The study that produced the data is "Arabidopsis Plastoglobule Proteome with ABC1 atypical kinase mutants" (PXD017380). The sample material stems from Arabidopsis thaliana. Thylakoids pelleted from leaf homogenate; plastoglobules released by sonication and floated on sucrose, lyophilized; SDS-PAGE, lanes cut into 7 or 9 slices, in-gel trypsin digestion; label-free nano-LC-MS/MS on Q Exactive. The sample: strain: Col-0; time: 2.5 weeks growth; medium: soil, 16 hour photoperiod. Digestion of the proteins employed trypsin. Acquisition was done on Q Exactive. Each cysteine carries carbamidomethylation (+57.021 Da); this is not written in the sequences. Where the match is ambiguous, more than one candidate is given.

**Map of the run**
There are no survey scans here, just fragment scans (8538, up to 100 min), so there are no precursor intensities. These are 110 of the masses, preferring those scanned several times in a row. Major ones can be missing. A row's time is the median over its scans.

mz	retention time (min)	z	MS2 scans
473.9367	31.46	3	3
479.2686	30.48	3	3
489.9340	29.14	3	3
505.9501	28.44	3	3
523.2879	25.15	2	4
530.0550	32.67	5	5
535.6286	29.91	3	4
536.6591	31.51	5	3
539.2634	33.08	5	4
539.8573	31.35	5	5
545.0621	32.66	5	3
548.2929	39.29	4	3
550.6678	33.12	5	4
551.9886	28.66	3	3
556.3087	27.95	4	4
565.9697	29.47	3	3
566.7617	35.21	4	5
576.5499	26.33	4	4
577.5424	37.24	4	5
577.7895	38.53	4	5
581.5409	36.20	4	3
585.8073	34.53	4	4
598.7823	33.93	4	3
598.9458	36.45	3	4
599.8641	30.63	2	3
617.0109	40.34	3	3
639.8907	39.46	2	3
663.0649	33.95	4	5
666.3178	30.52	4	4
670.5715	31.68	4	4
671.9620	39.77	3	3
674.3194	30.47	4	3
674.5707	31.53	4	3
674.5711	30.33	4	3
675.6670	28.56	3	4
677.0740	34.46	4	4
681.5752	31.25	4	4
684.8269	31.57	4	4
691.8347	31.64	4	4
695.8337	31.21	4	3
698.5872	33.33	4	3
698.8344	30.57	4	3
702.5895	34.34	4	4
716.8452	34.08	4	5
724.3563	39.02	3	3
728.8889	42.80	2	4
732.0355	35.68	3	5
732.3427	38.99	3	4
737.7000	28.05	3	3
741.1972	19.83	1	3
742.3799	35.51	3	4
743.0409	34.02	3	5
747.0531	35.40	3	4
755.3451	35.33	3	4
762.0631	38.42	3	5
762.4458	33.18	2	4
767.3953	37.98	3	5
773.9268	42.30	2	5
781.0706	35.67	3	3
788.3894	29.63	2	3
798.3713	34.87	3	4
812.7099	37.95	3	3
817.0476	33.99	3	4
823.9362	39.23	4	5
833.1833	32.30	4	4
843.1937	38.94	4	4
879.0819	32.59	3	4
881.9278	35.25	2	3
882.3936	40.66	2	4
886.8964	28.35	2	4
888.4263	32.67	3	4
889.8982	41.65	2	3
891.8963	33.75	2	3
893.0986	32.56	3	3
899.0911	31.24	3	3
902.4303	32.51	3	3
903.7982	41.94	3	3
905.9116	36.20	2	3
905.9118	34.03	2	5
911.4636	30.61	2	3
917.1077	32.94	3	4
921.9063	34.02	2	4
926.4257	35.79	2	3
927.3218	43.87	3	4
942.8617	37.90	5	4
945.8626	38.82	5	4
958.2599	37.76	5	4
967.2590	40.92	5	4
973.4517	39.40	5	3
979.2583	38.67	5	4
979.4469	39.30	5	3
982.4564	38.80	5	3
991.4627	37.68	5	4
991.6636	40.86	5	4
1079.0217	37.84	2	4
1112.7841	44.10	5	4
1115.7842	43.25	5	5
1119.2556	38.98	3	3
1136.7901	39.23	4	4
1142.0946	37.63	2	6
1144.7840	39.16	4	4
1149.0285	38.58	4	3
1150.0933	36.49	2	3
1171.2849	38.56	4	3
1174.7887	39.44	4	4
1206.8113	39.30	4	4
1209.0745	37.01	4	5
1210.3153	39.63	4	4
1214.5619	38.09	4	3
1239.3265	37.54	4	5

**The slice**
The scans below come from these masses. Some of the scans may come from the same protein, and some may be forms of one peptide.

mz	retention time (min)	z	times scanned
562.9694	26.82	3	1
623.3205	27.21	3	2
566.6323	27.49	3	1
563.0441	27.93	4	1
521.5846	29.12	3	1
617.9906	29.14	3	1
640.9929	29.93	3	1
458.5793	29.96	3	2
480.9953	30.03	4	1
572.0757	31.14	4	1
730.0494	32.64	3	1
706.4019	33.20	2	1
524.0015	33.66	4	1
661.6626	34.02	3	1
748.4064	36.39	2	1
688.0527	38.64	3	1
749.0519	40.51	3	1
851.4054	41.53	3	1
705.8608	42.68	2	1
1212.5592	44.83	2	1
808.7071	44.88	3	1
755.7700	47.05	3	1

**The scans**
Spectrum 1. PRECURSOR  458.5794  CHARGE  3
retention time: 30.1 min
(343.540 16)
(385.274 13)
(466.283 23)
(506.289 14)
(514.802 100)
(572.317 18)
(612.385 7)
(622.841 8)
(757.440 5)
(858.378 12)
Peak annotations: 612.385 -> y(5) | 466.283 -> y(7)(2+) +YR | 514.802 -> y(8)(2+) +P | 343.540 -> y(8)(3+) | 572.317 -> y(9)(2+) +D | 622.841 -> y(10)(2+) +T | 506.289 -> y(8)-NH3(2+) | 858.378 -> b(7)-H2O | 757.440 -> int. PYRNIL
Likeliest peptide: ETDPYRNILPR
Match probability: 0.99

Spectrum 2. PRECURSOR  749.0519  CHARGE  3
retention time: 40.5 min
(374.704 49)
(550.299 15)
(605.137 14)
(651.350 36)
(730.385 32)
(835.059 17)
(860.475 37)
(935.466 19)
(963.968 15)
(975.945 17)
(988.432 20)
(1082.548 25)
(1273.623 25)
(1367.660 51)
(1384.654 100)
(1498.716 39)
Peak annotations: 550.299 -> y(4) | 651.350 -> y(5) +T | 374.704 -> y(6)(2+) +P | 935.466 -> b(8) | 1082.548 -> b(9) +F | 1384.654 -> b(12) +SSQ | 730.385 -> y(6)-H2O
Likeliest peptide: SLYYLTHGFSSQIPTFDLR
Match probability: 0.90

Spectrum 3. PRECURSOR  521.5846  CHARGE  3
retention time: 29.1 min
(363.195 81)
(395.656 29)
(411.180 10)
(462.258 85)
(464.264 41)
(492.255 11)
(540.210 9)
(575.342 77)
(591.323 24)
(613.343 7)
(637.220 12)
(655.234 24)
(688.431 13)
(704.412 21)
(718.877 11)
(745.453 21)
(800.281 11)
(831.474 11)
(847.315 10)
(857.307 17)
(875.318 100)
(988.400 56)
Peak annotations: 363.195 -> y(3) +SEK | 462.258 -> y(4) +V | 575.342 -> y(5) +L | 688.431 -> y(6) +L | 745.453 -> y(7) +G | 540.210 -> b(5) | 655.234 -> b(6) +D | 875.318 -> b(8) +YG | 988.400 -> b(9) +L | 637.220 -> b(6)-H2O | 800.281 -> b(7)-H2O | 857.307 -> b(8)-H2O
Likeliest peptide: SEGHEDYGLLVSEK
Match probability: 0.99

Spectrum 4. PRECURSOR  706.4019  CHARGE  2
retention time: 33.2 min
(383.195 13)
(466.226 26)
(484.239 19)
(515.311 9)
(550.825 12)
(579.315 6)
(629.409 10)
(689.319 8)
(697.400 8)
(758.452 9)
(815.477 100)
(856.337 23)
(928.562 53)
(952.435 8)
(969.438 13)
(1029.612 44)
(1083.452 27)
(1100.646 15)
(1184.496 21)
Peak annotations: 629.409 -> y(5) | 758.452 -> y(6) +E | 815.477 -> y(7) +G | 928.562 -> y(8) +L | 1029.612 -> y(9) +T | 515.311 -> y(9)(2+) | 1100.646 -> y(10) +A | 550.825 -> y(10)(2+) | 383.195 -> b(4) | 484.239 -> b(5) +T | 466.226 -> b(5)-H2O | 579.315 -> b(6)-H2O | 697.400 -> precursor-H2O(2+)
Likeliest peptide: [-17.0265]-QTVATLGENIKVR
Match probability: 0.99

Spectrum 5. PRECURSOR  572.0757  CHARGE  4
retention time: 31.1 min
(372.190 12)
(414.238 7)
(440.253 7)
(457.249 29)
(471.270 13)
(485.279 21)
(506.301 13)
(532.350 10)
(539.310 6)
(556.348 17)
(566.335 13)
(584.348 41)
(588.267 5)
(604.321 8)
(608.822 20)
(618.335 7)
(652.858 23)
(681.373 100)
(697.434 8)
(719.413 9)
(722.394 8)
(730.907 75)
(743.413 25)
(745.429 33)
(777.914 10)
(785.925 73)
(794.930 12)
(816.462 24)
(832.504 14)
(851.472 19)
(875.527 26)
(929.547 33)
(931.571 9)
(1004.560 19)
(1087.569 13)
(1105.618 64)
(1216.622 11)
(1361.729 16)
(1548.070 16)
Peak annotations: 532.350 -> y(4) | 875.527 -> y(7) +TEL | 1004.560 -> y(8) +E | 1105.618 -> y(9) +T | 652.858 -> y(11)(2+) +AQ | 1361.729 -> y(12) +G | 681.373 -> y(12)(2+) | 730.907 -> y(13)(2+) +V | 794.930 -> y(14)(2+) +Q | 851.472 -> y(15)(2+) +I | 414.238 -> b(5) | 485.279 -> b(6) +A | 584.348 -> b(7) +V | 697.434 -> b(8) +I | 1216.622 -> y(10)-NH3 | 608.822 -> y(10)-NH3(2+) | 722.394 -> y(13)-NH3(2+) | 785.925 -> y(14)-H2O(2+) | 566.335 -> b(7)-H2O | 556.348 -> a(7)
Likeliest peptide: LSGGVAVIQVGAQTETELKEKK
Match probability: 0.99

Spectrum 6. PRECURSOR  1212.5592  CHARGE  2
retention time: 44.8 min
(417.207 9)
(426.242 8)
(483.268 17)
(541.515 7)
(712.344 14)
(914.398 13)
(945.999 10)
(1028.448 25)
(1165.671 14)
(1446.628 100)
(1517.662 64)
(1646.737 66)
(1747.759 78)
Peak annotations: 426.242 -> y(4) | 483.268 -> y(5) +G | 712.344 -> y(8) +GGD | 914.398 -> y(10) +SD | 1028.448 -> y(11) +N | 1446.628 -> y(15) | 1517.662 -> y(16) +A | 1747.759 -> y(18) +TE
Likeliest peptide: SLTDFLTEAGDFVNSDGGDGGPPR
Match probability: 0.90

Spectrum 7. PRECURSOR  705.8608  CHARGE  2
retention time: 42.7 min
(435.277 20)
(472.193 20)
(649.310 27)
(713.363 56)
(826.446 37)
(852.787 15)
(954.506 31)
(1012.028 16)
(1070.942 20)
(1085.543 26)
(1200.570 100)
Peak annotations: 435.277 -> y(3) +LFR | 713.363 -> y(5) +YD | 826.446 -> y(6) +L | 954.506 -> y(7) +Q | 1085.543 -> y(8) +M | 1200.570 -> y(9) +D | 649.310 -> y(10)(2+) +P
Likeliest peptide: LPDMQLYDLFR
Match probability: 0.99

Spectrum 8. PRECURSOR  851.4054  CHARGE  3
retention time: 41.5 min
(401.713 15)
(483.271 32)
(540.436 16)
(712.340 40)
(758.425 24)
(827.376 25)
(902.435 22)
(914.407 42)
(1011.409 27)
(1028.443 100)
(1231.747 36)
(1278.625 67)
Relative to scan 6, the neutral mass is about 128.09 Da heavier. Shared peaks include scan 6's y(5), y(8), y(10) and y(11).
Peak annotations: 483.271 -> y(5) | 712.340 -> y(8) +GGD | 827.376 -> y(9) +D | 914.407 -> y(10) +S | 1028.443 -> y(11) +N | 1278.625 -> b(12) | 1011.409 -> y(11)-NH3
Likeliest peptide: KSLTDFLTEAGDFVNSDGGDGGPPR
Match probability: 0.90

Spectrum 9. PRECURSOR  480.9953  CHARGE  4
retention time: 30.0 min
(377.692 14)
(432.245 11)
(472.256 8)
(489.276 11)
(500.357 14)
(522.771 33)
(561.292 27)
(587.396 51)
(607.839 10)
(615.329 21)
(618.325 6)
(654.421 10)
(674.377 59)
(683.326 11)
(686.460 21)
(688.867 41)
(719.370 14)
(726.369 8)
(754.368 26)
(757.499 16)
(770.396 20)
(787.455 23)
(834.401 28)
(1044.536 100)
Peak annotations: 489.276 -> y(4) | 618.325 -> y(5) +E | 719.370 -> y(6) +T | 834.401 -> y(7) +D | 1044.536 -> y(9) +PI | 522.771 -> y(9)(2+) | 615.329 -> y(11)(2+) +GK | 688.867 -> y(12)(2+) +F | 770.396 -> y(13)(2+) +Y | 472.256 -> y(4)-NH3
Likeliest peptide: FYAYFGKPIDTEGREK
Match probability: 0.99
Looks chimeric with: RHPEYAVSVLLR [z=3] - 500.357 -> y(4) | 683.326 -> b(5) | 686.460 -> y(6) | 754.368 -> b(6) | 757.499 -> y(7)

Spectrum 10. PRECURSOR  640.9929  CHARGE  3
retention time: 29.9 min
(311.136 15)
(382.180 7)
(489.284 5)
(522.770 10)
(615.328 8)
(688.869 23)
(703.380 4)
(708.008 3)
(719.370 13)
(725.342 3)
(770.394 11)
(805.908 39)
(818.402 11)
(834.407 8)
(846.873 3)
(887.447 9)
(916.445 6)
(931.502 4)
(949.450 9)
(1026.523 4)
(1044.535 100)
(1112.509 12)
The same neutral mass as scan 9, at another charge and at about the same time. Shared peaks include scan 9's y(4), y(6), y(7), y(9), y(9)(2+), y(11)(2+), y(12)(2+) and y(13)(2+).
Peak annotations: 489.284 -> y(4) | 719.370 -> y(6) +TE | 834.407 -> y(7) +D | 1044.535 -> y(9) +PI | 522.770 -> y(9)(2+) | 615.328 -> y(11)(2+) +GK | 688.869 -> y(12)(2+) +F | 770.394 -> y(13)(2+) +Y | 805.908 -> y(14)(2+) +A | 887.447 -> y(15)(2+) +Y | 311.136 -> b(2) +FY | 382.180 -> b(3) +A | 1026.523 -> y(9)-H2O
Likeliest peptide: FYAYFGKPIDTEGREK
Match probability: 0.99

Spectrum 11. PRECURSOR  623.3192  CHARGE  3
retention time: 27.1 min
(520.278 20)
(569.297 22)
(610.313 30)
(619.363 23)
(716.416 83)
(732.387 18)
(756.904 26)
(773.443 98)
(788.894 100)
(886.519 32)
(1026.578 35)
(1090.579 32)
Peak annotations: 619.363 -> y(5) | 716.416 -> y(6) +P | 773.443 -> y(7) +G | 886.519 -> y(8) +I | 1090.579 -> y(10) +GM[+15.9949] | 788.894 -> y(14)(2+) | 1026.578 -> y(10)-CH4SO | 756.904 -> y(14)-CH4SO(2+)
Likeliest peptide: YKDDQKGM[+15.9949]IGPVMITR
Match probability: 0.90

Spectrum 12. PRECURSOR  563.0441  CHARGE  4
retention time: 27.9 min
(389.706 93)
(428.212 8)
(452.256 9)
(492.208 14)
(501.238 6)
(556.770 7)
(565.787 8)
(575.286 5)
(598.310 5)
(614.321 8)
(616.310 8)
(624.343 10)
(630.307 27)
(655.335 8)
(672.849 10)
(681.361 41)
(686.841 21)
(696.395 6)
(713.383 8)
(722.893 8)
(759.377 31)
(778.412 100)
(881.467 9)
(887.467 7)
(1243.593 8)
Peak annotations: 452.256 -> y(4) | 624.343 -> y(6) +AT | 681.361 -> y(7) +G | 778.412 -> y(8) +P | 389.706 -> y(8)(2+) | 492.208 -> b(4) | 759.377 -> b(7) +PAV | 887.467 -> b(8) +K | 565.787 -> b(10)(2+) +NE | 630.307 -> b(11)(2+) +E | 686.841 -> b(12)(2+) +L | 616.310 -> y(12)-NH3(2+) | 672.849 -> y(13)-H2O(2+) | 556.770 -> b(10)-H2O(2+) | 575.286 -> int. PGATFT
Likeliest peptide: KSEM[+15.9949]PAVKNEELVPGATFTGK
Match probability: 0.99

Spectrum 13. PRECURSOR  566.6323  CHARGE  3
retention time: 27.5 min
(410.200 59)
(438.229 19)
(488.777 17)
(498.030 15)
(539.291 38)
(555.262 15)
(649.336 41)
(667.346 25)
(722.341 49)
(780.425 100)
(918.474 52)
Peak annotations: 438.229 -> y(3) +YQK | 539.291 -> y(4) +T | 667.346 -> y(5) +Q | 780.425 -> y(6) +I | 488.777 -> y(8)(2+) +PV | 722.341 -> b(6) | 410.200 -> b(7)(2+) +P | 918.474 -> b(8) +V | 649.336 -> y(5)-H2O
Likeliest peptide: VSKDYEPVIQTYQK
Match probability: 0.90

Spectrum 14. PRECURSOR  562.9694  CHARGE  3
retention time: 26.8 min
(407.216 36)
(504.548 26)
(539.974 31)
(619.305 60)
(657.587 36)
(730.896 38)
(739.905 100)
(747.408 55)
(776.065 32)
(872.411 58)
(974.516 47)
Peak annotations: 619.305 -> y(5) | 747.408 -> y(6) +K | 974.516 -> y(8) +QV | 739.905 -> y(12)(2+) | 730.896 -> y(12)-H2O(2+)
Likeliest peptide: AHEVYLQVKSEVER
Match probability: 0.90

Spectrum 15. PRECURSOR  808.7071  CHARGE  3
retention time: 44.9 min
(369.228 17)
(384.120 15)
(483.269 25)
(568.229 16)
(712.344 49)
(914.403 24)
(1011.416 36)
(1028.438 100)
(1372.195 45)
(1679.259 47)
Same neutral mass as scan 6, in a different charge state and at about the same time. Recurring here: that scan's y(5), y(8), y(10) and y(11).
Peak annotations: 369.228 -> y(3) +PPR | 483.269 -> y(5) +GG | 712.344 -> y(8) +GGD | 914.403 -> y(10) +SD | 1028.438 -> y(11) +N | 1011.416 -> y(11)-NH3
Likeliest peptide: SLTDFLTEAGDFVNSDGGDGGPPR
Match probability: 0.60
Other possibilities: something else - 0.40

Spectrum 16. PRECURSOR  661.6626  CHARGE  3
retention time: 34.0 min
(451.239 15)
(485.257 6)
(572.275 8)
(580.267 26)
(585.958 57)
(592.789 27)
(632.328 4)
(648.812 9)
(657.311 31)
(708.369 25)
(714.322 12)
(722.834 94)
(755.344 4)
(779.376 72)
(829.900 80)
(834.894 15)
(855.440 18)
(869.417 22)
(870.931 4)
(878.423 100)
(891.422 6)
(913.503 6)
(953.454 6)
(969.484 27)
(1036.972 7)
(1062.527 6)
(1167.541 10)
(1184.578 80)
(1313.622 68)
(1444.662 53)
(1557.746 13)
Peak annotations: 451.239 -> y(3) +FER | 580.267 -> y(4) +E | 708.369 -> y(5) +K | 855.440 -> y(6) +F | 969.484 -> y(7) +N | 1184.578 -> y(9) +SQ | 592.789 -> y(9)(2+) | 1313.622 -> y(10) +E | 657.311 -> y(10)(2+) | 1444.662 -> y(11) +M | 722.834 -> y(11)(2+) | 1557.746 -> y(12) +L | 779.376 -> y(12)(2+) | 829.900 -> y(13)(2+) +T | 878.423 -> y(14)(2+) +P | 585.958 -> y(14)(3+) | 1167.541 -> y(9)-NH3 | 714.322 -> y(11)-NH3(2+) | 869.417 -> b(8)-NH3 | 572.275 -> int. PTLME
Likeliest peptide: LNPTLMESQNFKEFER
Match probability: 0.99

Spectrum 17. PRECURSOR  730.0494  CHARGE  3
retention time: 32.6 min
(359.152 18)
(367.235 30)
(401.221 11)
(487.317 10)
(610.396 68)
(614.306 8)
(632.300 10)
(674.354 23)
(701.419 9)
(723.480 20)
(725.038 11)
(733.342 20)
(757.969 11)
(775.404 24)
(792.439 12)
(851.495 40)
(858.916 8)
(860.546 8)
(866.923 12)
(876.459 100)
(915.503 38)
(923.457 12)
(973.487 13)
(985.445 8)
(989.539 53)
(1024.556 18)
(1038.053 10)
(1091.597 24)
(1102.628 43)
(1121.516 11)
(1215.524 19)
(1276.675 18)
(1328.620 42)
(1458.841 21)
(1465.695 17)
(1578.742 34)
Peak annotations: 610.396 -> y(6) | 723.480 -> y(7) +L | 860.546 -> y(8) +H | 487.317 -> y(9)(2+) +L | 701.419 -> y(13)(2+) | 757.969 -> y(14)(2+) +L | 915.503 -> y(17)(2+) +EGE | 1215.524 -> b(11) | 1328.620 -> b(12) +L | 1465.695 -> b(13) +H | 733.342 -> b(13)(2+) | 1578.742 -> b(14) +L | 866.923 -> b(16)(2+) +PG | 923.457 -> b(17)(2+) +I | 367.235 -> int. PGIV
Likeliest peptide: NDEEGELGKQDLHLPGIVPK
Match probability: 0.90

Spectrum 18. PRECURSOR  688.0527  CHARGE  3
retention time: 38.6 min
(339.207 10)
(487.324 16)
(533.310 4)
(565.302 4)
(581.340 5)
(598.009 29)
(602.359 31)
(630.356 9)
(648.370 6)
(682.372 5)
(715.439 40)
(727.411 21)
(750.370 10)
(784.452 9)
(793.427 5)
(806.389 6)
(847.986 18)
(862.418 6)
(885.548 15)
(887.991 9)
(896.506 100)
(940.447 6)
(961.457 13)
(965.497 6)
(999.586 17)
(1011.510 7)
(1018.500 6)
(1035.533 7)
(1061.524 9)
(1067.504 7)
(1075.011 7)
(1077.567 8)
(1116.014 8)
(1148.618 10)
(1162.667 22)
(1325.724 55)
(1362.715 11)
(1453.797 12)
Peak annotations: 487.324 -> y(5) | 602.359 -> y(6) +D | 715.439 -> y(7) +I | 885.548 -> y(9) +GL | 999.586 -> y(10) +N | 1162.667 -> y(11) +Y | 1325.724 -> y(12) +Y | 1453.797 -> y(13) +K | 727.411 -> y(13)(2+) | 847.986 -> y(16)(2+) +GAI | 896.506 -> y(17)(2+) +P | 598.009 -> y(17)(3+) | 887.991 -> y(17)-NH3(2+) | 682.372 -> precursor-NH3(3+) | 339.207 -> int. PGAI
Likeliest peptide: GVNPGAIKYYNGLIDGLVAK
Match probability: 0.99

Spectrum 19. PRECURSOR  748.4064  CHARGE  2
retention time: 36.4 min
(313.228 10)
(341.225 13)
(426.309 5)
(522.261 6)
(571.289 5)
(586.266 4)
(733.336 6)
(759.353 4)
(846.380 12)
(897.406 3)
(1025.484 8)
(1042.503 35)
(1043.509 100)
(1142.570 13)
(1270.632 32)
Peak annotations: 571.289 -> y(4) | 759.353 -> y(6) +GM | 846.380 -> y(7) +S | 1042.503 -> y(9) +PV | 1025.484 -> y(9)-NH3 | 586.266 -> int. PVSGMN
Likeliest peptide: IIGAVPVSGMNFYK
Match probability: 0.90

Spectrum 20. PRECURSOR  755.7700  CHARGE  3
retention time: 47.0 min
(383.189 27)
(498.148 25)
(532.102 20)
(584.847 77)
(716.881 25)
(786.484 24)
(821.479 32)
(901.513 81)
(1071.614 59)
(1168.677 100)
Peak annotations: 786.484 -> y(8) | 901.513 -> y(9) +D | 1071.614 -> y(11) +GI | 1168.677 -> y(12) +P | 584.847 -> y(12)(2+) | 821.479 -> b(8)
Likeliest peptide: APESPLLLYLPGIDGTGLGLIR
Match probability: 0.60
Other possibilities: something else - 0.40

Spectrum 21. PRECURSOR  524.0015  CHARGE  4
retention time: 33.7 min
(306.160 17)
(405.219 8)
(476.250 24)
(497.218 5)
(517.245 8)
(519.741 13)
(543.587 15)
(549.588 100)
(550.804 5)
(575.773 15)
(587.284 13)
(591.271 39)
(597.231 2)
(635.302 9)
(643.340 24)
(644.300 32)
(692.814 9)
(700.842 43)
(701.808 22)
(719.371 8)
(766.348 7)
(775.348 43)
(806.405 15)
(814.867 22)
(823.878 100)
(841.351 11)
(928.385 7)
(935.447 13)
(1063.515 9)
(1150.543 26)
Peak annotations: 476.250 -> y(4) | 591.271 -> y(5) +D | 719.371 -> y(6) +K | 806.405 -> y(7) +S | 935.447 -> y(8) +E | 1063.515 -> y(9) +Q | 1150.543 -> y(10) +S | 575.773 -> y(10)(2+) | 775.348 -> y(13)(2+) +FDH | 823.878 -> y(14)(2+) +P | 549.588 -> y(14)(3+) | 587.284 -> y(15)(3+) +L | 644.300 -> b(10)(2+) | 635.302 -> y(11)-H2O(2+) | 692.814 -> y(12)-H2O(2+) | 766.348 -> y(13)-H2O(2+) | 814.867 -> y(14)-H2O(2+) | 306.160 -> a(2) | 519.741 -> precursor-NH3(4+) | 497.218 -> int. PFDH
Likeliest peptide: WFLPFDHSQESKDATER
Match probability: 0.99

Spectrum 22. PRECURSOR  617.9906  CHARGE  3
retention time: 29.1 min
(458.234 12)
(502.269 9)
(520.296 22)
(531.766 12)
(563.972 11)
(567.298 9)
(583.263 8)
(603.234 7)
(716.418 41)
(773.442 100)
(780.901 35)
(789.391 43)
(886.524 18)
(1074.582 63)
Compared with scan 11, the neutral mass is about 15.99 Da lighter. The peaks in common include that scan's y(6), y(7) and y(8). Moved by the same mass, divided by the ion's charge: that scan's y(10) to 1074.582, y(14)(2+) to 780.901.
Peak annotations: 520.296 -> y(4) | 716.418 -> y(6) +PV | 773.442 -> y(7) +G | 886.524 -> y(8) +I | 1074.582 -> y(10) +GM | 780.901 -> y(14)(2+)
Likeliest peptide: YKDDQKGMIGPVMITR
Match probability: 0.90

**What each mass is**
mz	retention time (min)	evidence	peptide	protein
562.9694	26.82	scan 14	AHEVYLQVKSEVER	ELT4
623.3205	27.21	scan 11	YKDDQKGM[+15.9949]IGPVMITR	TGG1
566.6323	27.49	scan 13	VSKDYEPVIQTYQK	HOP2
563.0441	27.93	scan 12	KSEM[+15.9949]PAVKNEELVPGATFTGK	PETs
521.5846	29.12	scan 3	SEGHEDYGLLVSEK	CNX1
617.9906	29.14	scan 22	YKDDQKGMIGPVMITR	TGG1
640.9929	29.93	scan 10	FYAYFGKPIDTEGREK	ELT4
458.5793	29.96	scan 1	ETDPYRNILPR	ELT4
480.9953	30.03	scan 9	FYAYFGKPIDTEGREK	ELT4
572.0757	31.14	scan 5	LSGGVAVIQVGAQTETELKEKK	CPN60B1 (or a close relative)
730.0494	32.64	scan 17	NDEEGELGKQDLHLPGIVPK	ELT4
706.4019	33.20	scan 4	[-17.0265]-QTVATLGENIKVR	PETs
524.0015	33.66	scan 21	WFLPFDHSQESKDATER	TGG1
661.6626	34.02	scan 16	LNPTLMESQNFKEFER	BAM2
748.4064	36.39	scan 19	IIGAVPVSGMNFYK	ELT4
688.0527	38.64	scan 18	GVNPGAIKYYNGLIDGLVAK	TGG1
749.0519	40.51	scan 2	SLYYLTHGFSSQIPTFDLR	ELT4
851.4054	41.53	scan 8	KSLTDFLTEAGDFVNSDGGDGGPPR	ELT4
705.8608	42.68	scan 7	LPDMQLYDLFR	ELT4
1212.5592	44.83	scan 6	SLTDFLTEAGDFVNSDGGDGGPPR	ELT4
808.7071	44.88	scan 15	SLTDFLTEAGDFVNSDGGDGGPPR (uncertain)	ELT4, if the peptide is right
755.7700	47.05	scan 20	APESPLLLYLPGIDGTGLGLIR (uncertain)	ELT4, if the peptide is right

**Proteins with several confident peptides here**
- Scans 1, 2, 6, 7, 8, 9, 10, 14, 17 and 19: 9 peptides of Esterase/lipase/thioesterase family protein (ELT4, Q9FLL7). These scans cover residues 71-95, 474-498, 588-607, 612-627, 635-648 and 658-687 of its 689 residues. Scans 15 and 20 may belong here too.
- Scans 4 and 12: 2 peptides of Polyprotein of EF-Ts, chloroplastic (PETs, Q9SZD6). These scans cover residues 122-142 and 930-942 of its 953 residues.
- Scans 11, 18, 21 and 22: 3 peptides of Myrosinase 1 (TGG1, P37702). These scans cover residues 130-149 and 263-295 of its 541 residues.